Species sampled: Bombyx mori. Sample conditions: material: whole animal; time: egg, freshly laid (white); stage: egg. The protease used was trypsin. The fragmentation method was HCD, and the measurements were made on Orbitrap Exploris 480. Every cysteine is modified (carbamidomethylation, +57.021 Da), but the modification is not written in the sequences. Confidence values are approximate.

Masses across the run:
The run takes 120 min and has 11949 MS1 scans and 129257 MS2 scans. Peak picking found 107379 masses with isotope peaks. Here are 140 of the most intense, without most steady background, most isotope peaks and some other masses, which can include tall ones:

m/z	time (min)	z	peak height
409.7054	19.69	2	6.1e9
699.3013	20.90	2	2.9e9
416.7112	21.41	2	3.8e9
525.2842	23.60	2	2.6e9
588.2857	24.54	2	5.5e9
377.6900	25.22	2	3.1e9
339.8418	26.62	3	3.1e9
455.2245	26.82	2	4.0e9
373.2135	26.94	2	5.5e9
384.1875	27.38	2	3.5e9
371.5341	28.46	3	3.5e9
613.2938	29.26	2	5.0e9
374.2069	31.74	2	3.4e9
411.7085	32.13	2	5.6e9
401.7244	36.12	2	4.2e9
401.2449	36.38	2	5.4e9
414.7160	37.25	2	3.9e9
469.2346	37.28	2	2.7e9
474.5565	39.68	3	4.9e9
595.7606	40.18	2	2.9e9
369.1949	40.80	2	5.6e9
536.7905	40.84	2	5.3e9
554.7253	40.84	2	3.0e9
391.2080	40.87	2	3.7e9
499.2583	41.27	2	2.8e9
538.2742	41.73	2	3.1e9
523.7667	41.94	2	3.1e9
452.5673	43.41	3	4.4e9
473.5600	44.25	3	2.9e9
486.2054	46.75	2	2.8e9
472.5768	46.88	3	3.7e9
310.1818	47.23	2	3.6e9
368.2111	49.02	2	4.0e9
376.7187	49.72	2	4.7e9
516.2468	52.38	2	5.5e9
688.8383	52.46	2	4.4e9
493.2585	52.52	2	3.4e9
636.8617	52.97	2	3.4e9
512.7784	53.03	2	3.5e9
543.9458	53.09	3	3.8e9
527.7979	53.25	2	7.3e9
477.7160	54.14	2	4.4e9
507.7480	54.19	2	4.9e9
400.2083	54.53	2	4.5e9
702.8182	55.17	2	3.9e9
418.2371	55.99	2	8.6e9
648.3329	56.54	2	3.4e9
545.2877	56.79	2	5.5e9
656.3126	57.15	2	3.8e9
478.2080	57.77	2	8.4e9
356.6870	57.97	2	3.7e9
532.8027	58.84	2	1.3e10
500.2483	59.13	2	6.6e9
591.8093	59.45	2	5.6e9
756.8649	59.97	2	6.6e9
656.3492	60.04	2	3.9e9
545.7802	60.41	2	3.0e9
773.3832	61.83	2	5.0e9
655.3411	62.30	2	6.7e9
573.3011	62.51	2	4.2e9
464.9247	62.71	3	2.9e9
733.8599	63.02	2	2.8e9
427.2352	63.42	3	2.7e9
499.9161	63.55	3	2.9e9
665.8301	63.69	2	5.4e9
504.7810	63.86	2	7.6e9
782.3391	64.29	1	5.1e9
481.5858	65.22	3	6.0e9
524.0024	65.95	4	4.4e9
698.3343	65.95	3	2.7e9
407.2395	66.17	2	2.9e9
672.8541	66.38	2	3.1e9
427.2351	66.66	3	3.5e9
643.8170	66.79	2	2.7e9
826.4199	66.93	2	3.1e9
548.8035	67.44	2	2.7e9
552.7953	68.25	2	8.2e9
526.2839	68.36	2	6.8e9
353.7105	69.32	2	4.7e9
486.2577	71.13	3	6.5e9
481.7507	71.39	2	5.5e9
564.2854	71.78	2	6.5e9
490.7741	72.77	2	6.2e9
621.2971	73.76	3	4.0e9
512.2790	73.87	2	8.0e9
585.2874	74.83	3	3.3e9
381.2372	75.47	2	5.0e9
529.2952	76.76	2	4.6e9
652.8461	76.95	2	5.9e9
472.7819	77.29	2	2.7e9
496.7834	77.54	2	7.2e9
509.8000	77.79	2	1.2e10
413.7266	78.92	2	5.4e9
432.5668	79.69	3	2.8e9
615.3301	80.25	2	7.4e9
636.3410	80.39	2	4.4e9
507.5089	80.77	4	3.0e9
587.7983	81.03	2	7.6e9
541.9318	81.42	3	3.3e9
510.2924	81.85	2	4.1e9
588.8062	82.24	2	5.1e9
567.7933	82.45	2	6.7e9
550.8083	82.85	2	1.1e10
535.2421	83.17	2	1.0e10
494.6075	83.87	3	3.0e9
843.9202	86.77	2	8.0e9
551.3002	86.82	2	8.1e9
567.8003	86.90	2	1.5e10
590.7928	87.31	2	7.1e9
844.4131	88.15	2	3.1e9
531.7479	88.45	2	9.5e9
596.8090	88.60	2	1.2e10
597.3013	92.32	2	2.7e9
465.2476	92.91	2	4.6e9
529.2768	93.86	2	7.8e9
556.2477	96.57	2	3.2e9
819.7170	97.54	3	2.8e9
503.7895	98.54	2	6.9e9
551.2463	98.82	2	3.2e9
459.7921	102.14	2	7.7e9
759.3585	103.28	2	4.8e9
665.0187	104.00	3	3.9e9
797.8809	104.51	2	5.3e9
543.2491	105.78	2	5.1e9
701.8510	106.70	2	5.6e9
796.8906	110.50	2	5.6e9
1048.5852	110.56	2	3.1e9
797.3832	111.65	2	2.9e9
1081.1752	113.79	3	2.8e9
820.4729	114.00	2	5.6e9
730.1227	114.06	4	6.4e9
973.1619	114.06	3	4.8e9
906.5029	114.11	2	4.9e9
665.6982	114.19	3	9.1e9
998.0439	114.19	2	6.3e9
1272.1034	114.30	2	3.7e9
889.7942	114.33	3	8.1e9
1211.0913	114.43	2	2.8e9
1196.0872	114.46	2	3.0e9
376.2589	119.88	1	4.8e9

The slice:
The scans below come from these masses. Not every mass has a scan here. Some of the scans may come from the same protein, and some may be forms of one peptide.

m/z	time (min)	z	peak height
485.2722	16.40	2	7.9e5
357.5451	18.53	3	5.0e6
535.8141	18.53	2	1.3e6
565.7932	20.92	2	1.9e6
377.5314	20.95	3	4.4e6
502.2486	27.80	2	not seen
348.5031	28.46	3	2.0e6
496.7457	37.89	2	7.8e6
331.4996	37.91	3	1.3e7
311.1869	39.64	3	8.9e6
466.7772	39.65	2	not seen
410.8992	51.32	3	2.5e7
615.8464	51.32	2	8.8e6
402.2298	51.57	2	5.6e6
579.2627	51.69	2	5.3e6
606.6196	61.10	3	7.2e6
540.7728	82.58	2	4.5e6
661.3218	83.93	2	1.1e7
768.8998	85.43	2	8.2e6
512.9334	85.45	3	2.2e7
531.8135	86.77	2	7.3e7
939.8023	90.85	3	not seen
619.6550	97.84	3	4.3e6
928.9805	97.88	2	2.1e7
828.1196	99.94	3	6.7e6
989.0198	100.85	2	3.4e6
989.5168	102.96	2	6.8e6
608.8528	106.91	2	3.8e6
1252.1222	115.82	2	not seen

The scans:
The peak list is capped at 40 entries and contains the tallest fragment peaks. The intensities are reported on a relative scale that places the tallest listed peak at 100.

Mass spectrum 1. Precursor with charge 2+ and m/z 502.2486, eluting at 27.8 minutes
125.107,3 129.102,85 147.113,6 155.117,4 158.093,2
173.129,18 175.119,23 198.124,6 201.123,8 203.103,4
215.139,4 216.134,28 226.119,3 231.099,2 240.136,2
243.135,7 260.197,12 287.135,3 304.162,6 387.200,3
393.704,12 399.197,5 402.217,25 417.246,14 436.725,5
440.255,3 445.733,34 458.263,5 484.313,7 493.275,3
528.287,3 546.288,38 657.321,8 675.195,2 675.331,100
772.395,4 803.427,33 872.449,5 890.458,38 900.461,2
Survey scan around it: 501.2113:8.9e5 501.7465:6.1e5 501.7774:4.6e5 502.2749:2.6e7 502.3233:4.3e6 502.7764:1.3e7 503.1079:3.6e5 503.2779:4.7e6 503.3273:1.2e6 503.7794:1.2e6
Proposed sequence: no confident match

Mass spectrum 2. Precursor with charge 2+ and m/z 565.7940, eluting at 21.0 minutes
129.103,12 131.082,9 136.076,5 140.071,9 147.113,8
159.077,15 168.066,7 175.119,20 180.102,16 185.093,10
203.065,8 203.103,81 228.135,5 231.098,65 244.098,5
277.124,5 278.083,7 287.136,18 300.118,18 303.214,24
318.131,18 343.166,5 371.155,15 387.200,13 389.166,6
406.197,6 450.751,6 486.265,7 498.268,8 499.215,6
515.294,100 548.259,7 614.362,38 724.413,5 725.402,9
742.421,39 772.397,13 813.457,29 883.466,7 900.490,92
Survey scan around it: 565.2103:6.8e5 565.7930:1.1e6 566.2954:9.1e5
Proposed sequence: TESAQVPDRK
Conf.: near certain
Annotated peaks:
129.103,12 [y1-H2O] 131.082,9 [SA-CO internal] 136.076,5 [n/a] 140.071,9 [n/a] 147.113,8 [y1]
159.077,15 [SA internal] 168.066,7 [n/a] 175.119,20 [n/a] 180.102,16 [n/a] 185.093,10 [n/a]
203.065,8 [n/a] 203.103,81 [a2] 228.135,5 [QV internal] 231.098,65 [b2] 244.098,5 [n/a]
277.124,5 [n/a] 278.083,7 [n/a] 287.136,18 [SAQ internal] 300.118,18 [b3-H2O] 303.214,24 [y2]
318.131,18 [b3] 343.166,5 [n/a] 371.155,15 [b4-H2O] 387.200,13 [n/a] 389.166,6 [b4]
406.197,6 [n/a] 450.751,6 [y8^2] 486.265,7 [n/a] 498.268,8 [y4-NH3] 499.215,6 [b5-H2O]
515.294,100 [y4] 548.259,7 [n/a] 614.362,38 [y5] 724.413,5 [y6-H2O] 725.402,9 [n/a]
742.421,39 [y6] 772.397,13 [n/a] 813.457,29 [y7] 883.466,7 [y8-NH3] 900.490,92 [y8]

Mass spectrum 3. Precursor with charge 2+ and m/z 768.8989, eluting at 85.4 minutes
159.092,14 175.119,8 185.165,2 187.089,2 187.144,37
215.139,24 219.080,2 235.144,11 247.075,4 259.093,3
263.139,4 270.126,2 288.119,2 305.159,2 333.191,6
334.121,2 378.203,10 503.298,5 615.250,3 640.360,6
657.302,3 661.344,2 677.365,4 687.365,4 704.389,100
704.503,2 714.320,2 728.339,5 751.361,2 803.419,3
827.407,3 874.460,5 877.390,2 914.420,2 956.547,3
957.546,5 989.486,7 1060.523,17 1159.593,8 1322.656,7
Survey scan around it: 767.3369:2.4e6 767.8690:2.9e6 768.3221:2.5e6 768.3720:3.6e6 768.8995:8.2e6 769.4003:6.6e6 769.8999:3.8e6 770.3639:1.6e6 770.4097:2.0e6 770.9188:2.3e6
Proposed sequence: TLYVADAYHGIWK
Conf.: near certain
Annotated peaks:
159.092,14 [imm(W)] 175.119,8 [n/a] 185.165,2 [n/a] 187.089,2 [n/a] 187.144,37 [a2]
215.139,24 [b2] 219.080,2 [n/a] 235.144,11 [YV-CO internal] 247.075,4 [n/a] 259.093,3 [n/a]
263.139,4 [YV internal] 270.126,2 [n/a] 288.119,2 [n/a] 305.159,2 [n/a] 333.191,6 [y2]
334.121,2 [n/a] 378.203,10 [b3] 503.298,5 [y4] 615.250,3 [n/a] 640.360,6 [y5]
657.302,3 [n/a] 661.344,2 [n/a] 677.365,4 [n/a] 687.365,4 [n/a] 704.389,100 [n/a]
704.503,2 [n/a] 714.320,2 [n/a] 728.339,5 [n/a] 751.361,2 [n/a] 803.419,3 [y6]
827.407,3 [n/a] 874.460,5 [y7] 877.390,2 [n/a] 914.420,2 [n/a] 956.547,3 [n/a]
957.546,5 [n/a] 989.486,7 [y8] 1060.523,17 [y9] 1159.593,8 [y10] 1322.656,7 [y11]

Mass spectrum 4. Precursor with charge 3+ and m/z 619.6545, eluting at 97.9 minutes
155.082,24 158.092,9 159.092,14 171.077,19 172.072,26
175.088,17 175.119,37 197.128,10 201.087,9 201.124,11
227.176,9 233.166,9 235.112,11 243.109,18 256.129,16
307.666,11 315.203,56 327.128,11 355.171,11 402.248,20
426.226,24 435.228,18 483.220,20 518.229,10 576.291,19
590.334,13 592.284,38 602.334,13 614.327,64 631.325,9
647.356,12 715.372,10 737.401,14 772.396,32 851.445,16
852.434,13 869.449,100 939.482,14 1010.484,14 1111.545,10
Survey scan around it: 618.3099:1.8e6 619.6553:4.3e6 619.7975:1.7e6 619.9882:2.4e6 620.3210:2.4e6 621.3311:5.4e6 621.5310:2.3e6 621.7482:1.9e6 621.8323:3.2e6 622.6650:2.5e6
Proposed sequence: GNAEIFVSGLPGTPDNLR
Conf.: very likely
Annotated peaks:
155.082,24 [PG internal] 158.092,9 [y1-NH3] 159.092,14 [n/a] 171.077,19 [n/a] 172.072,26 [b2]
175.088,17 [n/a] 175.119,37 [y1] 197.128,10 [n/a] 201.087,9 [AE internal] 201.124,11 [n/a]
227.176,9 [n/a] 233.166,9 [n/a] 235.112,11 [n/a] 243.109,18 [b3] 256.129,16 [PGT internal]
307.666,11 [y5^2] 315.203,56 [n/a] 327.128,11 [PDN internal] 355.171,11 [n/a] 402.248,20 [y3]
426.226,24 [y8-H2O^2] 435.228,18 [y8^2] 483.220,20 [n/a] 518.229,10 [n/a] 576.291,19 [n/a]
590.334,13 [n/a] 592.284,38 [n/a] 602.334,13 [n/a] 614.327,64 [y5] 631.325,9 [n/a]
647.356,12 [n/a] 715.372,10 [y6] 737.401,14 [n/a] 772.396,32 [y7] 851.445,16 [y8-H2O]
852.434,13 [n/a] 869.449,100 [y8] 939.482,14 [n/a] 1010.484,14 [n/a] 1111.545,10 [n/a]

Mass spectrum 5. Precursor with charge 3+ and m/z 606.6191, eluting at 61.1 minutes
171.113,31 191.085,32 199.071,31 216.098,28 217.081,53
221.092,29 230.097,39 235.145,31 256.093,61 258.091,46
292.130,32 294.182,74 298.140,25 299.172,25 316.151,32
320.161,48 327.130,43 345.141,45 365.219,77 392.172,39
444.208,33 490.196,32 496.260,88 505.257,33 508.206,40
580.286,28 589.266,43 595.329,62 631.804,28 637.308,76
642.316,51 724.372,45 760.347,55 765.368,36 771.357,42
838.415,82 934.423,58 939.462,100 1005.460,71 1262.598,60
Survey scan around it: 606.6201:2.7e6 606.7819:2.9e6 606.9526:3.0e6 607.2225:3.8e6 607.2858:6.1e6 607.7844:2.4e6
Proposed sequence: IGQPCSGLAYEHICGR
Conf.: near certain
Annotated peaks:
171.113,31 [b2] 191.085,32 [n/a] 199.071,31 [n/a] 216.098,28 [n/a] 217.081,53 [n/a]
221.092,29 [n/a] 230.097,39 [n/a] 235.145,31 [n/a] 256.093,61 [n/a] 258.091,46 [n/a]
292.130,32 [n/a] 294.182,74 [n/a] 298.140,25 [n/a] 299.172,25 [b3] 316.151,32 [n/a]
320.161,48 [n/a] 327.130,43 [n/a] 345.141,45 [n/a] 365.219,77 [n/a] 392.172,39 [y3]
444.208,33 [n/a] 490.196,32 [n/a] 496.260,88 [n/a] 505.257,33 [y4] 508.206,40 [n/a]
580.286,28 [n/a] 589.266,43 [n/a] 595.329,62 [n/a] 631.804,28 [y11^2] 637.308,76 [n/a]
642.316,51 [y5] 724.372,45 [n/a] 760.347,55 [y13^2] 765.368,36 [n/a] 771.357,42 [y6]
838.415,82 [n/a] 934.423,58 [y7] 939.462,100 [n/a] 1005.460,71 [y8] 1262.598,60 [y11]

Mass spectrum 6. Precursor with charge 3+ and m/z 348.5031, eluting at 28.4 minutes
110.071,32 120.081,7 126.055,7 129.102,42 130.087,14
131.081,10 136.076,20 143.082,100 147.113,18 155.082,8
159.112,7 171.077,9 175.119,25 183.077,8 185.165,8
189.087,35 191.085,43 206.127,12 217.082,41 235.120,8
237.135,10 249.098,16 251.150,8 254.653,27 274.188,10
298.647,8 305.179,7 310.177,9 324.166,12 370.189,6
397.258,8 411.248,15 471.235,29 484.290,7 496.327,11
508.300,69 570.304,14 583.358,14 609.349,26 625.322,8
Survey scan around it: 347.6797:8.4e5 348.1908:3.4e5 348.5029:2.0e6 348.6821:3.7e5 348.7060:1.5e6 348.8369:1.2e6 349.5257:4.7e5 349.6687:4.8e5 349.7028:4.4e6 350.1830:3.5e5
Proposed sequence: SMSETPHVR
Conf.: near certain
Annotated peaks:
110.071,32 [imm(H)] 120.081,7 [n/a] 126.055,7 [n/a] 129.102,42 [n/a] 130.087,14 [n/a]
131.081,10 [n/a] 136.076,20 [n/a] 143.082,100 [n/a] 147.113,18 [n/a] 155.082,8 [n/a]
159.112,7 [n/a] 171.077,9 [n/a] 175.119,25 [y1] 183.077,8 [n/a] 185.165,8 [n/a]
189.087,35 [n/a] 191.085,43 [a2] 206.127,12 [y3^2] 217.082,41 [n/a] 235.120,8 [n/a]
237.135,10 [n/a] 249.098,16 [n/a] 251.150,8 [n/a] 254.653,27 [y4^2] 274.188,10 [y2]
298.647,8 [n/a] 305.179,7 [y5^2] 310.177,9 [n/a] 324.166,12 [n/a] 370.189,6 [n/a]
397.258,8 [n/a] 411.248,15 [y3] 471.235,29 [n/a] 484.290,7 [n/a] 496.327,11 [n/a]
508.300,69 [y4] 570.304,14 [n/a] 583.358,14 [n/a] 609.349,26 [y5] 625.322,8 [n/a]

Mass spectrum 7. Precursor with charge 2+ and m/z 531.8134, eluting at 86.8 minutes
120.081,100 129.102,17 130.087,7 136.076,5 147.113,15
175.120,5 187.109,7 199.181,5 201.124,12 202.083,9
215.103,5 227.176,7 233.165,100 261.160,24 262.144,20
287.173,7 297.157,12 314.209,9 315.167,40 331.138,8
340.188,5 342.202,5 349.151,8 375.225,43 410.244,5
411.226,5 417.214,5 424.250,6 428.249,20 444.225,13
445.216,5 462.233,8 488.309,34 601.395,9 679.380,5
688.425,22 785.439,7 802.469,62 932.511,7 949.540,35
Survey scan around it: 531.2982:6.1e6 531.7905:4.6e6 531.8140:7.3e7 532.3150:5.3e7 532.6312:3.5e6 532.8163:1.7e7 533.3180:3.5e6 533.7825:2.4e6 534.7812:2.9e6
Proposed sequence: IFNSIILDK
Conf.: near certain
Annotated peaks:
120.081,100 [imm(F)] 129.102,17 [y1-H2O] 130.087,7 [y1-NH3] 136.076,5 [n/a] 147.113,15 [y1]
175.120,5 [n/a] 187.109,7 [n/a] 199.181,5 [II-CO internal] 201.124,12 [SI internal] 202.083,9 [NS internal]
215.103,5 [n/a] 227.176,7 [II internal] 233.165,100 [a2] 261.160,24 [b2] 262.144,20 [y2]
287.173,7 [n/a] 297.157,12 [NSI-H2O internal] 314.209,9 [SII internal] 315.167,40 [NSI internal] 331.138,8 [FNS-H2O internal]
340.188,5 [n/a] 342.202,5 [ILD internal] 349.151,8 [FNS internal] 375.225,43 [y3] 410.244,5 [n/a]
411.226,5 [n/a] 417.214,5 [n/a] 424.250,6 [n/a] 428.249,20 [NSII internal] 444.225,13 [b4-H2O]
445.216,5 [n/a] 462.233,8 [b4] 488.309,34 [y4] 601.395,9 [y5] 679.380,5 [n/a]
688.425,22 [y6] 785.439,7 [y7-NH3] 802.469,62 [y7] 932.511,7 [y8-NH3] 949.540,35 [y8]

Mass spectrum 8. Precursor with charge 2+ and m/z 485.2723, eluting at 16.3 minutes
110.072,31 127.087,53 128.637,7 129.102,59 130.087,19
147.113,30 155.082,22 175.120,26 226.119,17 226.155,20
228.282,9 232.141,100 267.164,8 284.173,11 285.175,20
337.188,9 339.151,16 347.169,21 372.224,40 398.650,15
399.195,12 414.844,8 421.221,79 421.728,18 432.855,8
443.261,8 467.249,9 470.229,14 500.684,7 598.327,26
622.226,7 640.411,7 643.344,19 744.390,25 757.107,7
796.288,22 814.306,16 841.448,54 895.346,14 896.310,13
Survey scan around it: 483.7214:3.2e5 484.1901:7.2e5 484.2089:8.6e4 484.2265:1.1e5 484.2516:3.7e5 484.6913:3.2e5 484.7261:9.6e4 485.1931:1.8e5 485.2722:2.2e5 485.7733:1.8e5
Proposed sequence: KPTAEAPQK
Conf.: near certain
Annotated peaks:
110.072,31 [n/a] 127.087,53 [n/a] 128.637,7 [n/a] 129.102,59 [y1-H2O] 130.087,19 [y1-NH3]
147.113,30 [y1] 155.082,22 [n/a] 175.120,26 [n/a] 226.119,17 [n/a] 226.155,20 [b2]
228.282,9 [n/a] 232.141,100 [n/a] 267.164,8 [n/a] 284.173,11 [n/a] 285.175,20 [n/a]
337.188,9 [n/a] 339.151,16 [n/a] 347.169,21 [n/a] 372.224,40 [y3] 398.650,15 [n/a]
399.195,12 [n/a] 414.844,8 [n/a] 421.221,79 [y8^2] 421.728,18 [n/a] 432.855,8 [n/a]
443.261,8 [y4] 467.249,9 [n/a] 470.229,14 [PTAEA internal] 500.684,7 [n/a] 598.327,26 [b6]
622.226,7 [n/a] 640.411,7 [n/a] 643.344,19 [y6] 744.390,25 [y7] 757.107,7 [n/a]
796.288,22 [n/a] 814.306,16 [n/a] 841.448,54 [y8] 895.346,14 [n/a] 896.310,13 [n/a]

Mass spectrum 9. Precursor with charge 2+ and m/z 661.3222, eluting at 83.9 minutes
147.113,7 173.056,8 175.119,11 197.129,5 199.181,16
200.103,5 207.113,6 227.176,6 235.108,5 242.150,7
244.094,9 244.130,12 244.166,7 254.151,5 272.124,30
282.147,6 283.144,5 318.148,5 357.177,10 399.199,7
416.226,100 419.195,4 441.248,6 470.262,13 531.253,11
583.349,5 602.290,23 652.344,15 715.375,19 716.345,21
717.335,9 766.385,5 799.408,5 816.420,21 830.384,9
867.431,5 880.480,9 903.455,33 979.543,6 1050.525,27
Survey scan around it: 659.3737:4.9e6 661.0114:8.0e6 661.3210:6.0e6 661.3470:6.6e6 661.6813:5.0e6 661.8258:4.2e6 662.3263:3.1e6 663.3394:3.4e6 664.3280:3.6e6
Proposed sequence: DGVFSTLADPSGR
Conf.: near certain
Annotated peaks:
147.113,7 [n/a] 173.056,8 [b2] 175.119,11 [y1] 197.129,5 [n/a] 199.181,16 [n/a]
200.103,5 [n/a] 207.113,6 [FS-CO internal] 227.176,6 [n/a] 235.108,5 [FS internal] 242.150,7 [n/a]
244.094,9 [n/a] 244.130,12 [a3] 244.166,7 [n/a] 254.151,5 [n/a] 272.124,30 [b3]
282.147,6 [n/a] 283.144,5 [n/a] 318.148,5 [n/a] 357.177,10 [n/a] 399.199,7 [y4-NH3]
416.226,100 [y4] 419.195,4 [b4] 441.248,6 [n/a] 470.262,13 [n/a] 531.253,11 [y5]
583.349,5 [n/a] 602.290,23 [y6] 652.344,15 [n/a] 715.375,19 [y7] 716.345,21 [n/a]
717.335,9 [n/a] 766.385,5 [n/a] 799.408,5 [n/a] 816.420,21 [y8] 830.384,9 [n/a]
867.431,5 [n/a] 880.480,9 [n/a] 903.455,33 [y9] 979.543,6 [n/a] 1050.525,27 [y10]
Probable co-eluting peptide: ILQDIAQQLQNPNNM[+15.9949]PK (3+), giving y1 147.113, b2 227.176, y2 244.166, b4 470.262, b5 583.349, y6 716.345, y7 830.384

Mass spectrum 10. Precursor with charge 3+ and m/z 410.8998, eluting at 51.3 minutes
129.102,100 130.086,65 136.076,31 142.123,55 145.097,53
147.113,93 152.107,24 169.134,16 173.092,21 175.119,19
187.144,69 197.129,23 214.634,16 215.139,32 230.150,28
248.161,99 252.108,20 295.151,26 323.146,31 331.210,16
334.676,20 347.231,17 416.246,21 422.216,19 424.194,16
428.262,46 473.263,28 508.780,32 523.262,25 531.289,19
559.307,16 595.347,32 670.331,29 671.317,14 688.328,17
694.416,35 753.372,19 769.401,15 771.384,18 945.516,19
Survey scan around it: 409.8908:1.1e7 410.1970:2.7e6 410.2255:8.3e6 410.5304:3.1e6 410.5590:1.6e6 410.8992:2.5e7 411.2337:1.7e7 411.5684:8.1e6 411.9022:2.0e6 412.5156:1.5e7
Proposed sequence: LTAGGHVTFVTK
Conf.: near certain
Annotated peaks:
129.102,100 [y1-H2O] 130.086,65 [y1-NH3] 136.076,31 [n/a] 142.123,55 [n/a] 145.097,53 [TA-CO internal]
147.113,93 [y1] 152.107,24 [n/a] 169.134,16 [n/a] 173.092,21 [TA internal] 175.119,19 [n/a]
187.144,69 [a2] 197.129,23 [b2-H2O] 214.634,16 [n/a] 215.139,32 [b2] 230.150,28 [y2-H2O]
248.161,99 [y2] 252.108,20 [GGH internal] 295.151,26 [n/a] 323.146,31 [AGGH internal] 331.210,16 [n/a]
334.676,20 [n/a] 347.231,17 [y3] 416.246,21 [y7^2] 422.216,19 [n/a] 424.194,16 [n/a]
428.262,46 [n/a] 473.263,28 [y9^2] 508.780,32 [y10^2] 523.262,25 [n/a] 531.289,19 [n/a]
559.307,16 [y11^2] 595.347,32 [y5] 670.331,29 [n/a] 671.317,14 [n/a] 688.328,17 [n/a]
694.416,35 [y6] 753.372,19 [n/a] 769.401,15 [n/a] 771.384,18 [n/a] 945.516,19 [y9]

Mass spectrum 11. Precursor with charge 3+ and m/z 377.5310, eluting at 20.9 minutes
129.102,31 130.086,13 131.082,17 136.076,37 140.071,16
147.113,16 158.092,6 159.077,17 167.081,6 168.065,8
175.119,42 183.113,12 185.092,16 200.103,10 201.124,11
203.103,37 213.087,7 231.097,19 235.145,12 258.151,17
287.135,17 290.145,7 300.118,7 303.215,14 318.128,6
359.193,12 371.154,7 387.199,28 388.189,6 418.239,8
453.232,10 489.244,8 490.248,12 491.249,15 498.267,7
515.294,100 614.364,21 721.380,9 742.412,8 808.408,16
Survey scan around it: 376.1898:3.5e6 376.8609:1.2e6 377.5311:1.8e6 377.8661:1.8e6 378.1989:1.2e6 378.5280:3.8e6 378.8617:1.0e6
Same neutral mass as scan 2, at another charge and at about the same time. The peaks in common include scan 2's b2, b3, y1, y2, y4, y5 and y6.
Proposed sequence: TESAQVPDRK
Conf.: near certain
Annotated peaks:
129.102,31 [y1-H2O] 130.086,13 [y1-NH3] 131.082,17 [SA-CO internal] 136.076,37 [n/a] 140.071,16 [n/a]
147.113,16 [y1] 158.092,6 [n/a] 159.077,17 [SA internal] 167.081,6 [n/a] 168.065,8 [n/a]
175.119,42 [n/a] 183.113,12 [n/a] 185.092,16 [n/a] 200.103,10 [AQ internal] 201.124,11 [n/a]
203.103,37 [a2] 213.087,7 [b2-H2O] 231.097,19 [b2] 235.145,12 [n/a] 258.151,17 [y4^2]
287.135,17 [SAQ internal] 290.145,7 [n/a] 300.118,7 [b3-H2O] 303.215,14 [y2] 318.128,6 [b3]
359.193,12 [n/a] 371.154,7 [b4-H2O] 387.199,28 [n/a] 388.189,6 [n/a] 418.239,8 [y3]
453.232,10 [n/a] 489.244,8 [n/a] 490.248,12 [n/a] 491.249,15 [n/a] 498.267,7 [y4-NH3]
515.294,100 [y4] 614.364,21 [y5] 721.380,9 [n/a] 742.412,8 [y6] 808.408,16 [n/a]

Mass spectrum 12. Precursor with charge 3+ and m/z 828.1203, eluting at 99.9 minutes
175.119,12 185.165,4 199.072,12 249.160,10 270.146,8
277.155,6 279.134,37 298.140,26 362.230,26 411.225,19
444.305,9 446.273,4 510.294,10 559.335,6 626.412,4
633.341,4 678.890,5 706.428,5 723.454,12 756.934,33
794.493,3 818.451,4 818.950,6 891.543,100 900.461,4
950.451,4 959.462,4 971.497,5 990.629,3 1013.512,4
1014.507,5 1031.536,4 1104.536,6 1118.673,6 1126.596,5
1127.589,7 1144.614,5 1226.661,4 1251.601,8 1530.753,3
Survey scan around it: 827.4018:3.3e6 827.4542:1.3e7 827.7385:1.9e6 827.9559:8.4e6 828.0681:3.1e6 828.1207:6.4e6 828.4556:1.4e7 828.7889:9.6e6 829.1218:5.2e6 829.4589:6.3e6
Proposed sequence: IYTGSPNKQDFIGAVPAPPQLLR
Conf.: very likely
Annotated peaks:
175.119,12 [y1] 185.165,4 [n/a] 199.072,12 [n/a] 249.160,10 [a2] 270.146,8 [n/a]
277.155,6 [b2] 279.134,37 [n/a] 298.140,26 [n/a] 362.230,26 [y6^2] 411.225,19 [n/a]
444.305,9 [n/a] 446.273,4 [y8^2] 510.294,10 [n/a] 559.335,6 [n/a] 626.412,4 [n/a]
633.341,4 [n/a] 678.890,5 [n/a] 706.428,5 [y6-NH3] 723.454,12 [y6] 756.934,33 [n/a]
794.493,3 [y7] 818.451,4 [n/a] 818.950,6 [n/a] 891.543,100 [y8] 900.461,4 [n/a]
950.451,4 [n/a] 959.462,4 [n/a] 971.497,5 [b9-H2O] 990.629,3 [n/a] 1013.512,4 [n/a]
1014.507,5 [n/a] 1031.536,4 [n/a] 1104.536,6 [b10] 1118.673,6 [y11] 1126.596,5 [n/a]
1127.589,7 [n/a] 1144.614,5 [n/a] 1226.661,4 [n/a] 1251.601,8 [b11] 1530.753,3 [n/a]

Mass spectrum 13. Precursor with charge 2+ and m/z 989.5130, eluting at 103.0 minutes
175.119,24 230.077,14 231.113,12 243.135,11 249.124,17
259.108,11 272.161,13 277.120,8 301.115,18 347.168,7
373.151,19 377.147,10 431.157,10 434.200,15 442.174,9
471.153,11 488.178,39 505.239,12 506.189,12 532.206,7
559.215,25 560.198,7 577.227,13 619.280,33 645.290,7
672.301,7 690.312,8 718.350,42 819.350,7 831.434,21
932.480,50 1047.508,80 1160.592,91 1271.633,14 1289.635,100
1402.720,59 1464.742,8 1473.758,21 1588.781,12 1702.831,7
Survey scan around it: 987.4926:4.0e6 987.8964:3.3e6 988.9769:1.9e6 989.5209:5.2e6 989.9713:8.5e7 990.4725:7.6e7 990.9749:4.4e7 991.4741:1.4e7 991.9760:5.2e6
Proposed sequence: unassigned

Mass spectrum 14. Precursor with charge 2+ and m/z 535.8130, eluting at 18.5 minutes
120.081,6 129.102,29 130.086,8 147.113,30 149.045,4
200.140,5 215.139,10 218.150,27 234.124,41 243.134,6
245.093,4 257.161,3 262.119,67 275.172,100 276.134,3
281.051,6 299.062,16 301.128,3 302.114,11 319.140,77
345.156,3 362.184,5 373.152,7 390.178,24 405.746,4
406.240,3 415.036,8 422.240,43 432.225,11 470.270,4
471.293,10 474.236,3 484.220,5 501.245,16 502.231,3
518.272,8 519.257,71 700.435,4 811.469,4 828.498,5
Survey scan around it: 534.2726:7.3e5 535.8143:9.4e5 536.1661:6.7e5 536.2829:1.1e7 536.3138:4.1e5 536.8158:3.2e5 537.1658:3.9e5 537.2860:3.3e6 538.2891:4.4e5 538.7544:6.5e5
Proposed sequence: IEQTKPVQK
Conf.: near certain
Annotated peaks:
120.081,6 [n/a] 129.102,29 [y1-H2O] 130.086,8 [y1-NH3] 147.113,30 [y1] 149.045,4 [n/a]
200.140,5 [n/a] 215.139,10 [a2] 218.150,27 [n/a] 234.124,41 [n/a] 243.134,6 [b2]
245.093,4 [n/a] 257.161,3 [y2-H2O] 262.119,67 [n/a] 275.172,100 [y2] 276.134,3 [n/a]
281.051,6 [n/a] 299.062,16 [n/a] 301.128,3 [n/a] 302.114,11 [n/a] 319.140,77 [n/a]
345.156,3 [n/a] 362.184,5 [n/a] 373.152,7 [n/a] 390.178,24 [n/a] 405.746,4 [y7-H2O^2]
406.240,3 [y7-NH3^2] 415.036,8 [n/a] 422.240,43 [n/a] 432.225,11 [n/a] 470.270,4 [y8-H2O^2]
471.293,10 [y4] 474.236,3 [n/a] 484.220,5 [n/a] 501.245,16 [n/a] 502.231,3 [n/a]
518.272,8 [n/a] 519.257,71 [n/a] 700.435,4 [y6] 811.469,4 [y7-NH3] 828.498,5 [y7]

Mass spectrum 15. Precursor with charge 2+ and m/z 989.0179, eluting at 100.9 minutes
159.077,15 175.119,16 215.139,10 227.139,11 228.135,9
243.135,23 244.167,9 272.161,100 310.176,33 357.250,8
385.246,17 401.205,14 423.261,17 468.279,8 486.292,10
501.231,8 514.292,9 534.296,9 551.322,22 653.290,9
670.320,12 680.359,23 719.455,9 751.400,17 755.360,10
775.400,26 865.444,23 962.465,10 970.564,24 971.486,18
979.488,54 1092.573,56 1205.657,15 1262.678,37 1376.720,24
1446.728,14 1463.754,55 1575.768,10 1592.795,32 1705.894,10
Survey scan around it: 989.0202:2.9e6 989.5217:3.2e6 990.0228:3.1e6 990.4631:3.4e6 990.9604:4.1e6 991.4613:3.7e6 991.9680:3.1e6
Proposed sequence: TGILESNGLLNNAEQLYK
Conf.: near certain
Annotated peaks:
159.077,15 [b2] 175.119,16 [n/a] 215.139,10 [LE-CO internal] 227.139,11 [n/a] 228.135,9 [LN internal]
243.135,23 [LE internal] 244.167,9 [a3] 272.161,100 [b3] 310.176,33 [y2] 357.250,8 [a4]
385.246,17 [b4] 401.205,14 [n/a] 423.261,17 [y3] 468.279,8 [n/a] 486.292,10 [a5]
501.231,8 [n/a] 514.292,9 [b5] 534.296,9 [y4-NH3] 551.322,22 [y4] 653.290,9 [n/a]
670.320,12 [n/a] 680.359,23 [y5] 719.455,9 [n/a] 751.400,17 [y6] 755.360,10 [b8-NH3]
775.400,26 [n/a] 865.444,23 [y7] 962.465,10 [y8-NH3] 970.564,24 [n/a] 971.486,18 [n/a]
979.488,54 [y8] 1092.573,56 [y9] 1205.657,15 [y10] 1262.678,37 [y11] 1376.720,24 [y12]
1446.728,14 [y13-NH3] 1463.754,55 [y13] 1575.768,10 [y14-NH3] 1592.795,32 [y14] 1705.894,10 [y15]

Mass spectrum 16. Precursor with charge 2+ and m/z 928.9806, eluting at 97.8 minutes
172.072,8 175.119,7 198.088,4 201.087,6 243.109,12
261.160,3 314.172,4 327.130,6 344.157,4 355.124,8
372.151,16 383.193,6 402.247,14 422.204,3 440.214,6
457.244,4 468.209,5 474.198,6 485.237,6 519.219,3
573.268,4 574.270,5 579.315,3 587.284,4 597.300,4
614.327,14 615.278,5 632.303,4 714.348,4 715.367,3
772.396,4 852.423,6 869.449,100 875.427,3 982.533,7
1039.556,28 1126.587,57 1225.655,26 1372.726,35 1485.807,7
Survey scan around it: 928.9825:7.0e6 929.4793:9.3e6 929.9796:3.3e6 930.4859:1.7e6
Same neutral mass as scan 4, at another charge and at about the same time. The peaks in common include scan 4's b2, b3, y1, y3, y5, y7 and y8.
Proposed sequence: GNAEIFVSGLPGTPDNLR
Conf.: near certain
Annotated peaks:
172.072,8 [b2] 175.119,7 [y1] 198.088,4 [n/a] 201.087,6 [AE internal] 243.109,12 [b3]
261.160,3 [IF internal] 314.172,4 [AEI internal] 327.130,6 [PDN internal] 344.157,4 [a4] 355.124,8 [b4-NH3]
372.151,16 [b4] 383.193,6 [n/a] 402.247,14 [y3] 422.204,3 [n/a] 440.214,6 [PDNL internal]
457.244,4 [a5] 468.209,5 [b5-NH3] 474.198,6 [n/a] 485.237,6 [b5] 519.219,3 [n/a]
573.268,4 [n/a] 574.270,5 [n/a] 579.315,3 [n/a] 587.284,4 [n/a] 597.300,4 [y5-NH3]
614.327,14 [y5] 615.278,5 [b6-NH3] 632.303,4 [b6] 714.348,4 [b7-NH3] 715.367,3 [n/a]
772.396,4 [y7] 852.423,6 [y8-NH3] 869.449,100 [y8] 875.427,3 [b9] 982.533,7 [y9]
1039.556,28 [y10] 1126.587,57 [y11] 1225.655,26 [y12] 1372.726,35 [y13] 1485.807,7 [y14]

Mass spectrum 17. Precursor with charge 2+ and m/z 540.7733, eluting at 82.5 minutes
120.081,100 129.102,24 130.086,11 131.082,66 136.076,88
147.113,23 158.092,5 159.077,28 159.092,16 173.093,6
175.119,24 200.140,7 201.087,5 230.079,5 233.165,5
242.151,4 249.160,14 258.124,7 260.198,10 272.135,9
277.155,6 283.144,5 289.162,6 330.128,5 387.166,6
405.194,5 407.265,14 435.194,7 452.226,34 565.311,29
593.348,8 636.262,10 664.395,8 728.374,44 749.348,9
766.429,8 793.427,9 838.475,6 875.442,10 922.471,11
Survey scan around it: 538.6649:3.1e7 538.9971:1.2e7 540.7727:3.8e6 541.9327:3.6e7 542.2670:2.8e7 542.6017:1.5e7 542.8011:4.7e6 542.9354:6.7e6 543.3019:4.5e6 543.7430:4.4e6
Proposed sequence: SAEEAWFIK
Conf.: very likely
Annotated peaks:
120.081,100 [imm(F)] 129.102,24 [y1-H2O] 130.086,11 [y1-NH3] 131.082,66 [a2] 136.076,88 [n/a]
147.113,23 [y1] 158.092,5 [n/a] 159.077,28 [b2] 159.092,16 [imm(W)] 173.093,6 [AE-CO internal]
175.119,24 [n/a] 200.140,7 [n/a] 201.087,5 [AE internal] 230.079,5 [n/a] 233.165,5 [n/a]
242.151,4 [n/a] 249.160,14 [n/a] 258.124,7 [AW internal] 260.198,10 [y2] 272.135,9 [n/a]
277.155,6 [n/a] 283.144,5 [n/a] 289.162,6 [n/a] 330.128,5 [AEE internal] 387.166,6 [EAW internal]
405.194,5 [AWF internal] 407.265,14 [y3] 435.194,7 [n/a] 452.226,34 [n/a] 565.311,29 [n/a]
593.348,8 [y4] 636.262,10 [n/a] 664.395,8 [n/a] 728.374,44 [n/a] 749.348,9 [n/a]
766.429,8 [n/a] 793.427,9 [y6] 838.475,6 [n/a] 875.442,10 [n/a] 922.471,11 [y7]

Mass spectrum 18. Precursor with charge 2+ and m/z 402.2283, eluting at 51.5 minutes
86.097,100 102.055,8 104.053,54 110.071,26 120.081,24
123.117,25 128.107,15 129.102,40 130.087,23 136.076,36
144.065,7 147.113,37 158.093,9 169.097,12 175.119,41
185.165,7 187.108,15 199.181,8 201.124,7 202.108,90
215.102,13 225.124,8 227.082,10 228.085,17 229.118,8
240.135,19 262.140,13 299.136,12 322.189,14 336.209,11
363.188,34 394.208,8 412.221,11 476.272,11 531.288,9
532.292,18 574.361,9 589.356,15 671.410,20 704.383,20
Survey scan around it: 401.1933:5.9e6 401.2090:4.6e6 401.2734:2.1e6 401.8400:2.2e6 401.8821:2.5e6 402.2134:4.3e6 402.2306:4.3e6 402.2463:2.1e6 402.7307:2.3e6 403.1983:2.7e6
Proposed sequence: VDLITDK
Conf.: near certain
Annotated peaks:
86.097,100 [imm(L/I)] 102.055,8 [n/a] 104.053,54 [n/a] 110.071,26 [n/a] 120.081,24 [n/a]
123.117,25 [n/a] 128.107,15 [n/a] 129.102,40 [y1-H2O] 130.087,23 [y1-NH3] 136.076,36 [n/a]
144.065,7 [n/a] 147.113,37 [y1] 158.093,9 [n/a] 169.097,12 [n/a] 175.119,41 [n/a]
185.165,7 [n/a] 187.108,15 [a2] 199.181,8 [n/a] 201.124,7 [n/a] 202.108,90 [n/a]
215.102,13 [b2] 225.124,8 [n/a] 227.082,10 [n/a] 228.085,17 [n/a] 229.118,8 [n/a]
240.135,19 [n/a] 262.140,13 [y2] 299.136,12 [n/a] 322.189,14 [n/a] 336.209,11 [n/a]
363.188,34 [y3] 394.208,8 [n/a] 412.221,11 [n/a] 476.272,11 [y4] 531.288,9 [n/a]
532.292,18 [n/a] 574.361,9 [n/a] 589.356,15 [y5] 671.410,20 [n/a] 704.383,20 [y6]

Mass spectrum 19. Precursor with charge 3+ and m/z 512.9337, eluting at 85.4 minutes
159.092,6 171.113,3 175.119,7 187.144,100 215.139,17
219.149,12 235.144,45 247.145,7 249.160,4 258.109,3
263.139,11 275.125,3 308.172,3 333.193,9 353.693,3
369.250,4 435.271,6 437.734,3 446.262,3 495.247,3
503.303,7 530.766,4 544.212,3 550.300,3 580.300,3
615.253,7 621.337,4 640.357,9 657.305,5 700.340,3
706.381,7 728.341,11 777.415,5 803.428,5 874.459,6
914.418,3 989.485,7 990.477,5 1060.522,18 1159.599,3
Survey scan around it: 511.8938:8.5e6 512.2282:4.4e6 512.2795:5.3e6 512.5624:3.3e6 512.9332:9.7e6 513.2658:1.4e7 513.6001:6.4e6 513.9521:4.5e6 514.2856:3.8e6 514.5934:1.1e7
The same neutral mass as scan 3, in a different charge state and at about the same time. Shared peaks include scan 3's y2, y4, y5, y6, y7, y8, y9 and y10.
Proposed sequence: TLYVADAYHGIWK
Conf.: near certain
Annotated peaks:
159.092,6 [imm(W)] 171.113,3 [VA internal] 175.119,7 [n/a] 187.144,100 [a2] 215.139,17 [b2]
219.149,12 [n/a] 235.144,45 [YV-CO internal] 247.145,7 [n/a] 249.160,4 [n/a] 258.109,3 [ADA internal]
263.139,11 [YV internal] 275.125,3 [n/a] 308.172,3 [HGI internal] 333.193,9 [y2] 353.693,3 [n/a]
369.250,4 [n/a] 435.271,6 [n/a] 437.734,3 [y7^2] 446.262,3 [n/a] 495.247,3 [y8^2]
503.303,7 [y4] 530.766,4 [y9^2] 544.212,3 [n/a] 550.300,3 [n/a] 580.300,3 [y10^2]
615.253,7 [n/a] 621.337,4 [n/a] 640.357,9 [y5] 657.305,5 [n/a] 700.340,3 [n/a]
706.381,7 [n/a] 728.341,11 [n/a] 777.415,5 [n/a] 803.428,5 [y6] 874.459,6 [y7]
914.418,3 [n/a] 989.485,7 [y8] 990.477,5 [n/a] 1060.522,18 [y9] 1159.599,3 [y10]

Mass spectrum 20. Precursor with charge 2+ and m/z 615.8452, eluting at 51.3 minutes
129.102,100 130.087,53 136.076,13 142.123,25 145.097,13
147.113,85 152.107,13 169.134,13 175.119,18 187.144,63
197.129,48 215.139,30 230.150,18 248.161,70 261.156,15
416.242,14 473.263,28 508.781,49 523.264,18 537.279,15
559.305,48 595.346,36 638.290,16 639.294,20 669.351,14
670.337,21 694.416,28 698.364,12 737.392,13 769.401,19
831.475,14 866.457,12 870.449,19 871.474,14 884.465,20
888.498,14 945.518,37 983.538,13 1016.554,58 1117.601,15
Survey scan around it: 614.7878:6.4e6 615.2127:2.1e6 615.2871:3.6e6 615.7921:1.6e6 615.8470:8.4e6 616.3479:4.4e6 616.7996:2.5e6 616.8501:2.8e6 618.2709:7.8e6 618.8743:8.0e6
The same neutral mass as scan 10, in a different charge state and at about the same time. Shared peaks include that scan's y2, y5, y6, y7^2, y9, y9^2, y10^2 and y11^2.
Proposed sequence: LTAGGHVTFVTK
Conf.: near certain
Annotated peaks:
129.102,100 [y1-H2O] 130.087,53 [y1-NH3] 136.076,13 [n/a] 142.123,25 [n/a] 145.097,13 [n/a]
147.113,85 [y1] 152.107,13 [n/a] 169.134,13 [n/a] 175.119,18 [n/a] 187.144,63 [a2]
197.129,48 [b2-H2O] 215.139,30 [b2] 230.150,18 [y2-H2O] 248.161,70 [y2] 261.156,15 [n/a]
416.242,14 [y7^2] 473.263,28 [y9^2] 508.781,49 [y10^2] 523.264,18 [n/a] 537.279,15 [b6]
559.305,48 [y11^2] 595.346,36 [y5] 638.290,16 [n/a] 639.294,20 [n/a] 669.351,14 [n/a]
670.337,21 [n/a] 694.416,28 [y6] 698.364,12 [n/a] 737.392,13 [b8] 769.401,19 [n/a]
831.475,14 [y7] 866.457,12 [b9-H2O] 870.449,19 [n/a] 871.474,14 [y8-NH3] 884.465,20 [b9]
888.498,14 [y8] 945.518,37 [y9] 983.538,13 [b10] 1016.554,58 [y10] 1117.601,15 [y11]

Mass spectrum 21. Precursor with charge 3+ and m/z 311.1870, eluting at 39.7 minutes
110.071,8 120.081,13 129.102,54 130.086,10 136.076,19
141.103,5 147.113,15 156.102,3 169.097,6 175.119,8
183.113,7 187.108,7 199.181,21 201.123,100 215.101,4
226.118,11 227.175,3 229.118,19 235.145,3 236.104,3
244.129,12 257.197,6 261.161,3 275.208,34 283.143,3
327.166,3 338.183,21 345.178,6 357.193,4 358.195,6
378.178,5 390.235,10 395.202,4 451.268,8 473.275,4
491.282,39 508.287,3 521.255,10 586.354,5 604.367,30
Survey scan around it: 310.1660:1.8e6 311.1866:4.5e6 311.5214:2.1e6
Relative to scan 18, the neutral mass is about 128.10 Da heavier. The peaks in common include scan 18's b2 and y1. Moved by the same mass: scan 18's y2 to 390.235 (y3 here), y3 to 491.282 (y4 here), y4 to 604.367 (y5 here).
Proposed sequence: VDLITDKK
Conf.: near certain
Annotated peaks:
110.071,8 [n/a] 120.081,13 [n/a] 129.102,54 [y1-H2O] 130.086,10 [y1-NH3] 136.076,19 [n/a]
141.103,5 [n/a] 147.113,15 [y1] 156.102,3 [n/a] 169.097,6 [n/a] 175.119,8 [n/a]
183.113,7 [n/a] 187.108,7 [a2] 199.181,21 [n/a] 201.123,100 [n/a] 215.101,4 [b2]
226.118,11 [n/a] 227.175,3 [n/a] 229.118,19 [n/a] 235.145,3 [n/a] 236.104,3 [n/a]
244.129,12 [n/a] 257.197,6 [y2-H2O] 261.161,3 [n/a] 275.208,34 [y2] 283.143,3 [n/a]
327.166,3 [TDK-H2O internal] 338.183,21 [n/a] 345.178,6 [TDK internal] 357.193,4 [n/a] 358.195,6 [n/a]
378.178,5 [n/a] 390.235,10 [y3] 395.202,4 [n/a] 451.268,8 [n/a] 473.275,4 [y4-H2O]
491.282,39 [y4] 508.287,3 [n/a] 521.255,10 [n/a] 586.354,5 [y5-H2O] 604.367,30 [y5]

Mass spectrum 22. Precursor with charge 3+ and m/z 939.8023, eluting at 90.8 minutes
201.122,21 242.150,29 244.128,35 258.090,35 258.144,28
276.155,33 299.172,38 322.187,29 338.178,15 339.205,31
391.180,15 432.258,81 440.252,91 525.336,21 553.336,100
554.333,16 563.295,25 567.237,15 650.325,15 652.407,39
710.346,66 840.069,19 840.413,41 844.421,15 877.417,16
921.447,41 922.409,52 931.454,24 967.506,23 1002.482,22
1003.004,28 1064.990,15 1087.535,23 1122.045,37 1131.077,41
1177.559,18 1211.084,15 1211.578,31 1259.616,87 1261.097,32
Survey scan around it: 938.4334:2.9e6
Proposed sequence: IGQPCSGLAYEHICGRPLGFVIDEK picked at isotope +1
Conf.: very likely
Annotated peaks:
201.122,21 [n/a] 242.150,29 [GLA internal] 244.128,35 [y4-NH3^2] 258.090,35 [n/a] 258.144,28 [y2-H2O]
276.155,33 [y2] 299.172,38 [b3] 322.187,29 [n/a] 338.178,15 [n/a] 339.205,31 [n/a]
391.180,15 [y3] 432.258,81 [n/a] 440.252,91 [n/a] 525.336,21 [n/a] 553.336,100 [n/a]
554.333,16 [n/a] 563.295,25 [n/a] 567.237,15 [n/a] 650.325,15 [n/a] 652.407,39 [n/a]
710.346,66 [n/a] 840.069,19 [n/a] 840.413,41 [n/a] 844.421,15 [n/a] 877.417,16 [n/a]
921.447,41 [n/a] 922.409,52 [n/a] 931.454,24 [n/a] 967.506,23 [n/a] 1002.482,22 [n/a]
1003.004,28 [n/a] 1064.990,15 [n/a] 1087.535,23 [y19^2] 1122.045,37 [n/a] 1131.077,41 [y20^2]
1177.559,18 [n/a] 1211.084,15 [y21^2] 1211.578,31 [y21^2 M+1] 1259.616,87 [y22^2] 1261.097,32 [n/a]

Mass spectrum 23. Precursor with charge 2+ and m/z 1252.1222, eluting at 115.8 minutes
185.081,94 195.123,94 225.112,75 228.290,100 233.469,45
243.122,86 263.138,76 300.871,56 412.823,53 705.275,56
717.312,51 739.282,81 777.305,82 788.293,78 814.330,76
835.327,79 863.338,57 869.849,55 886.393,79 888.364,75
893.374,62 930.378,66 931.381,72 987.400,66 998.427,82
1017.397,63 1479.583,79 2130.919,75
Proposed sequence: unidentified

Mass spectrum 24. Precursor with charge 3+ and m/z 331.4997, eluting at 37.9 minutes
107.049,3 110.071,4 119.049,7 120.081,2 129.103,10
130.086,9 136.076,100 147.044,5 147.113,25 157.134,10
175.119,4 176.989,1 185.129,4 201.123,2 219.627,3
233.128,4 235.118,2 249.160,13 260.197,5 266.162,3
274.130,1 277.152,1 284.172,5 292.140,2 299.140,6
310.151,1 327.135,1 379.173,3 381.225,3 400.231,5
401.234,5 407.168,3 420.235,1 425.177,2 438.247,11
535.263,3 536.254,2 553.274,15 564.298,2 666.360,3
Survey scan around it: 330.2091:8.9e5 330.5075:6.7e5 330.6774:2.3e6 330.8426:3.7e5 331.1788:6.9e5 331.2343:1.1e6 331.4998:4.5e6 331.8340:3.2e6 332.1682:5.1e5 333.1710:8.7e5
Proposed sequence: YYIDGPHK
Conf.: near certain
Annotated peaks:
107.049,3 [n/a] 110.071,4 [imm(H)] 119.049,7 [n/a] 120.081,2 [n/a] 129.103,10 [y1-H2O]
130.086,9 [y1-NH3] 136.076,100 [imm(Y)] 147.044,5 [n/a] 147.113,25 [y1] 157.134,10 [n/a]
175.119,4 [n/a] 176.989,1 [n/a] 185.129,4 [n/a] 201.123,2 [n/a] 219.627,3 [y4^2]
233.128,4 [n/a] 235.118,2 [PH internal] 249.160,13 [n/a] 260.197,5 [n/a] 266.162,3 [y2-H2O]
274.130,1 [n/a] 277.152,1 [n/a] 284.172,5 [y2] 292.140,2 [GPH internal] 299.140,6 [a2]
310.151,1 [n/a] 327.135,1 [b2] 379.173,3 [n/a] 381.225,3 [y3] 400.231,5 [n/a]
401.234,5 [n/a] 407.168,3 [DGPH internal] 420.235,1 [y4-H2O] 425.177,2 [n/a] 438.247,11 [y4]
535.263,3 [y5-H2O] 536.254,2 [n/a] 553.274,15 [y5] 564.298,2 [n/a] 666.360,3 [y6]

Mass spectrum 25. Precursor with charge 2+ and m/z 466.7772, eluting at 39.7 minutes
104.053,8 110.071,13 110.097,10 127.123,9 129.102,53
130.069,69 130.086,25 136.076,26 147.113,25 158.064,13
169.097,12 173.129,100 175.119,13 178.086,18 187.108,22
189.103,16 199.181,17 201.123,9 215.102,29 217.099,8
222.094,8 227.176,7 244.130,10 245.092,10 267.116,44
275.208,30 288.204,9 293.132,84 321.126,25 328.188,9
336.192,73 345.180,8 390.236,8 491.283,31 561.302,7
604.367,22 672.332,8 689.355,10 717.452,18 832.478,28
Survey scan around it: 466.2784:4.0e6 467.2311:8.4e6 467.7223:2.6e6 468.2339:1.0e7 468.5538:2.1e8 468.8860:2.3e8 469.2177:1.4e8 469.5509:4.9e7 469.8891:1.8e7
Proposed sequence: VDLITDKK picked at isotope +1
Conf.: near certain
Annotated peaks:
104.053,8 [n/a] 110.071,13 [n/a] 110.097,10 [n/a] 127.123,9 [n/a] 129.102,53 [y1-H2O]
130.069,69 [n/a] 130.086,25 [y1-NH3] 136.076,26 [n/a] 147.113,25 [y1] 158.064,13 [n/a]
169.097,12 [n/a] 173.129,100 [n/a] 175.119,13 [n/a] 178.086,18 [n/a] 187.108,22 [a2]
189.103,16 [n/a] 199.181,17 [n/a] 201.123,9 [n/a] 215.102,29 [b2] 217.099,8 [n/a]
222.094,8 [n/a] 227.176,7 [n/a] 244.130,10 [n/a] 245.092,10 [n/a] 267.116,44 [n/a]
275.208,30 [y2] 288.204,9 [n/a] 293.132,84 [n/a] 321.126,25 [n/a] 328.188,9 [b3]
336.192,73 [n/a] 345.180,8 [TDK internal] 390.236,8 [y3] 491.283,31 [y4] 561.302,7 [n/a]
604.367,22 [y5] 672.332,8 [n/a] 689.355,10 [n/a] 717.452,18 [y6] 832.478,28 [y7]

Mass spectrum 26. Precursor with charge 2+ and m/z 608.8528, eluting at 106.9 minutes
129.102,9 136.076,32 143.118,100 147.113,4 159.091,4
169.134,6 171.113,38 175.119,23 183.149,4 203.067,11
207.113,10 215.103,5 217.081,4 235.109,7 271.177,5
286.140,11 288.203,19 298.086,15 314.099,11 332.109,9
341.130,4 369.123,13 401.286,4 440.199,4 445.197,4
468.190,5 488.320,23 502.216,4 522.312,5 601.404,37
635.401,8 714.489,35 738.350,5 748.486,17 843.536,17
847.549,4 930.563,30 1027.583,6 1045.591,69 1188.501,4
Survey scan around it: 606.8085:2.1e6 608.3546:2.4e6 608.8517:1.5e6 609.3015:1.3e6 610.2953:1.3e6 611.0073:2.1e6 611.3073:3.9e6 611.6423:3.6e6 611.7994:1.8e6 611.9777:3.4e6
Proposed sequence: AVDSEILSILR picked at isotope +1
Conf.: near certain
Annotated peaks:
129.102,9 [n/a] 136.076,32 [n/a] 143.118,100 [a2] 147.113,4 [n/a] 159.091,4 [n/a]
169.134,6 [n/a] 171.113,38 [b2] 175.119,23 [y1] 183.149,4 [n/a] 203.067,11 [DS internal]
207.113,10 [n/a] 215.103,5 [VD internal] 217.081,4 [SE internal] 235.109,7 [n/a] 271.177,5 [y2-NH3]
286.140,11 [b3] 288.203,19 [y2] 298.086,15 [n/a] 314.099,11 [DSE-H2O internal] 332.109,9 [DSE internal]
341.130,4 [n/a] 369.123,13 [n/a] 401.286,4 [y3] 440.199,4 [n/a] 445.197,4 [DSEI internal]
468.190,5 [n/a] 488.320,23 [y4] 502.216,4 [b5] 522.312,5 [n/a] 601.404,37 [y5]
635.401,8 [n/a] 714.489,35 [y6] 738.350,5 [n/a] 748.486,17 [n/a] 843.536,17 [y7]
847.549,4 [n/a] 930.563,30 [y8] 1027.583,6 [y9-H2O] 1045.591,69 [y9] 1188.501,4 [n/a]

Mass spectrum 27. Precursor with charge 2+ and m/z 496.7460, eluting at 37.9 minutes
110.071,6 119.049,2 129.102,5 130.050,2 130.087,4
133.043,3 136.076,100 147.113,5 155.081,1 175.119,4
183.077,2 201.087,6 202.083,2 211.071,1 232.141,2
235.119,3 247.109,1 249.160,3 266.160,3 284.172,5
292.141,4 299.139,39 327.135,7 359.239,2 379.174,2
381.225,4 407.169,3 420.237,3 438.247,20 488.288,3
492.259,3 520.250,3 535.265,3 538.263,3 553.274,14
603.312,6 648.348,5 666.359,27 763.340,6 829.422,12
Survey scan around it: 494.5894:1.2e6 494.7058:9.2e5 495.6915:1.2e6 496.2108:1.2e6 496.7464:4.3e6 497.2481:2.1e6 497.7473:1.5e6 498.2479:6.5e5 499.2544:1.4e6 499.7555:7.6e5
Same neutral mass as scan 24, at another charge and at about the same time. Shared peaks include that scan's b2, y1, y2, y3, y4, y5 and y6.
Proposed sequence: YYIDGPHK
Conf.: near certain
Annotated peaks:
110.071,6 [imm(H)] 119.049,2 [n/a] 129.102,5 [y1-H2O] 130.050,2 [n/a] 130.087,4 [y1-NH3]
133.043,3 [n/a] 136.076,100 [imm(Y)] 147.113,5 [y1] 155.081,1 [GP internal] 175.119,4 [n/a]
183.077,2 [n/a] 201.087,6 [n/a] 202.083,2 [n/a] 211.071,1 [n/a] 232.141,2 [n/a]
235.119,3 [PH internal] 247.109,1 [n/a] 249.160,3 [n/a] 266.160,3 [y2-H2O] 284.172,5 [y2]
292.141,4 [GPH internal] 299.139,39 [a2] 327.135,7 [b2] 359.239,2 [n/a] 379.174,2 [n/a]
381.225,4 [y3] 407.169,3 [DGPH internal] 420.237,3 [y4-H2O] 438.247,20 [y4] 488.288,3 [n/a]
492.259,3 [n/a] 520.250,3 [n/a] 535.265,3 [y5-H2O] 538.263,3 [n/a] 553.274,14 [y5]
603.312,6 [n/a] 648.348,5 [y6-H2O] 666.359,27 [y6] 763.340,6 [n/a] 829.422,12 [y7]

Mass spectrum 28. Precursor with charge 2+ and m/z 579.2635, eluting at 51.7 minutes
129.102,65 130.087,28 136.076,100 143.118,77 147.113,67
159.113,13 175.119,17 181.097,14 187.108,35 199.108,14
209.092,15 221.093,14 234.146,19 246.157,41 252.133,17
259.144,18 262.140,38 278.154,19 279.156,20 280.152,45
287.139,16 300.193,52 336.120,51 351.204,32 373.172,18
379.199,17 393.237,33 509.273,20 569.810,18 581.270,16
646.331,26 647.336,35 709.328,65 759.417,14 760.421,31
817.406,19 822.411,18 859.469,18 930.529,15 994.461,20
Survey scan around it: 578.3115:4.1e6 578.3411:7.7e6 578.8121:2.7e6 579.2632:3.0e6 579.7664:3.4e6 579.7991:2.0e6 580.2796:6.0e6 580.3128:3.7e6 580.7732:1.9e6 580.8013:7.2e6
Proposed sequence: YGDLGAYGDAR
Conf.: near certain
Annotated peaks:
129.102,65 [n/a] 130.087,28 [n/a] 136.076,100 [imm(Y)] 143.118,77 [n/a] 147.113,67 [n/a]
159.113,13 [n/a] 175.119,17 [y1] 181.097,14 [n/a] 187.108,35 [n/a] 199.108,14 [n/a]
209.092,15 [n/a] 221.093,14 [b2] 234.146,19 [n/a] 246.157,41 [y2] 252.133,17 [n/a]
259.144,18 [n/a] 262.140,38 [n/a] 278.154,19 [n/a] 279.156,20 [n/a] 280.152,45 [n/a]
287.139,16 [n/a] 300.193,52 [n/a] 336.120,51 [b3] 351.204,32 [n/a] 373.172,18 [n/a]
379.199,17 [n/a] 393.237,33 [n/a] 509.273,20 [n/a] 569.810,18 [n/a] 581.270,16 [y5]
646.331,26 [n/a] 647.336,35 [n/a] 709.328,65 [y7] 759.417,14 [n/a] 760.421,31 [n/a]
817.406,19 [n/a] 822.411,18 [y8] 859.469,18 [n/a] 930.529,15 [n/a] 994.461,20 [y10]

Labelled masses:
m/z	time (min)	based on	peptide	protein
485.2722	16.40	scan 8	KPTAEAPQK	Strictosidine synthase conserved region domain-containing protein (A0A8R2APC6)
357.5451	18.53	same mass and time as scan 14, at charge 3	IEQTKPVQK	Strictosidine synthase conserved region domain-containing protein (A0A8R2APC6)
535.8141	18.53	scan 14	IEQTKPVQK	Strictosidine synthase conserved region domain-containing protein (A0A8R2APC6)
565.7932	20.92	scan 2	TESAQVPDRK	Strictosidine synthase conserved region domain-containing protein (A0A8R2APC6)
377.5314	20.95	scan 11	TESAQVPDRK	Strictosidine synthase conserved region domain-containing protein (A0A8R2APC6)
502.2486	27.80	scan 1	not assigned	-
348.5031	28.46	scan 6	SMSETPHVR	Strictosidine synthase conserved region domain-containing protein (A0A8R2APC6)
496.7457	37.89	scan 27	YYIDGPHK	Strictosidine synthase conserved region domain-containing protein (A0A8R2APC6)
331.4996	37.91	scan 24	YYIDGPHK	Strictosidine synthase conserved region domain-containing protein (A0A8R2APC6)
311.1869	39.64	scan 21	VDLITDKK	Strictosidine synthase conserved region domain-containing protein (A0A8R2APC6)
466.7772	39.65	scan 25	VDLITDKK picked at isotope +1	Strictosidine synthase conserved region domain-containing protein (A0A8R2APC6)
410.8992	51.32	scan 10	LTAGGHVTFVTK	Strictosidine synthase conserved region domain-containing protein (A0A8R2APC6)
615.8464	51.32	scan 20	LTAGGHVTFVTK	Strictosidine synthase conserved region domain-containing protein (A0A8R2APC6)
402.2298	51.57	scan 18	VDLITDK	Strictosidine synthase conserved region domain-containing protein (A0A8R2APC6)
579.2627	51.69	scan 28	YGDLGAYGDAR	NADH dehydrogenase [ubiquinone] 1 beta subcomplex subunit 10 (Q1HPL8)
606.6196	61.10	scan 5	IGQPCSGLAYEHICGR	Strictosidine synthase conserved region domain-containing protein (A0A8R2APC6)
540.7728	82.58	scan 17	SAEEAWFIK	NADH dehydrogenase [ubiquinone] 1 beta subcomplex subunit 10 (Q1HPL8)
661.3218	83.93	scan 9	DGVFSTLADPSGR	Strictosidine synthase conserved region domain-containing protein (A0A8R2APC6)
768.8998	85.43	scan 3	TLYVADAYHGIWK	Strictosidine synthase conserved region domain-containing protein (A0A8R2APC6)
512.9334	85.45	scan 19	TLYVADAYHGIWK	Strictosidine synthase conserved region domain-containing protein (A0A8R2APC6)
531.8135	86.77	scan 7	IFNSIILDK	Strictosidine synthase conserved region domain-containing protein (A0A8R2APC6)
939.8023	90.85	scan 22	IGQPCSGLAYEHICGRPLGFVIDEK picked at isotope +1	Strictosidine synthase conserved region domain-containing protein (A0A8R2APC6)
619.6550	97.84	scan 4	GNAEIFVSGLPGTPDNLR	Strictosidine synthase conserved region domain-containing protein (A0A8R2APC6)
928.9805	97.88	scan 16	GNAEIFVSGLPGTPDNLR	Strictosidine synthase conserved region domain-containing protein (A0A8R2APC6)
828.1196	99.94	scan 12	IYTGSPNKQDFIGAVPAPPQLLR	Strictosidine synthase conserved region domain-containing protein (A0A8R2APC6)
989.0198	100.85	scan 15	TGILESNGLLNNAEQLYK	Strictosidine synthase conserved region domain-containing protein (A0A8R2APC6)
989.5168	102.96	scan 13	not assigned	-
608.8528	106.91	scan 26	AVDSEILSILR picked at isotope +1	NADH dehydrogenase [ubiquinone] 1 beta subcomplex subunit 10 (Q1HPL8)
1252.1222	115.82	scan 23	not assigned	-

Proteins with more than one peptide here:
- Scans 2, 3, 4, 5, 6, 7, 8, 9, 10, 11, 12, 14, 15, 16, 18, 19, 20, 21, 22, 24, 25 and 27: 16 peptides of Strictosidine synthase conserved region domain-containing protein (A0A8R2APC6). These scans cover residues 50-67, 95-131, 134-154, 171-179, 196-208, 254-279, 305-313, 395-417, 435-443, 473-481 and 640-649 of its 705 residues.
- Scans 17, 26 and 28: 3 peptides of NADH dehydrogenase [ubiquinone] 1 beta subcomplex subunit 10 (Q1HPL8). These scans cover residues 79-89 and 116-135 of its 159 residues.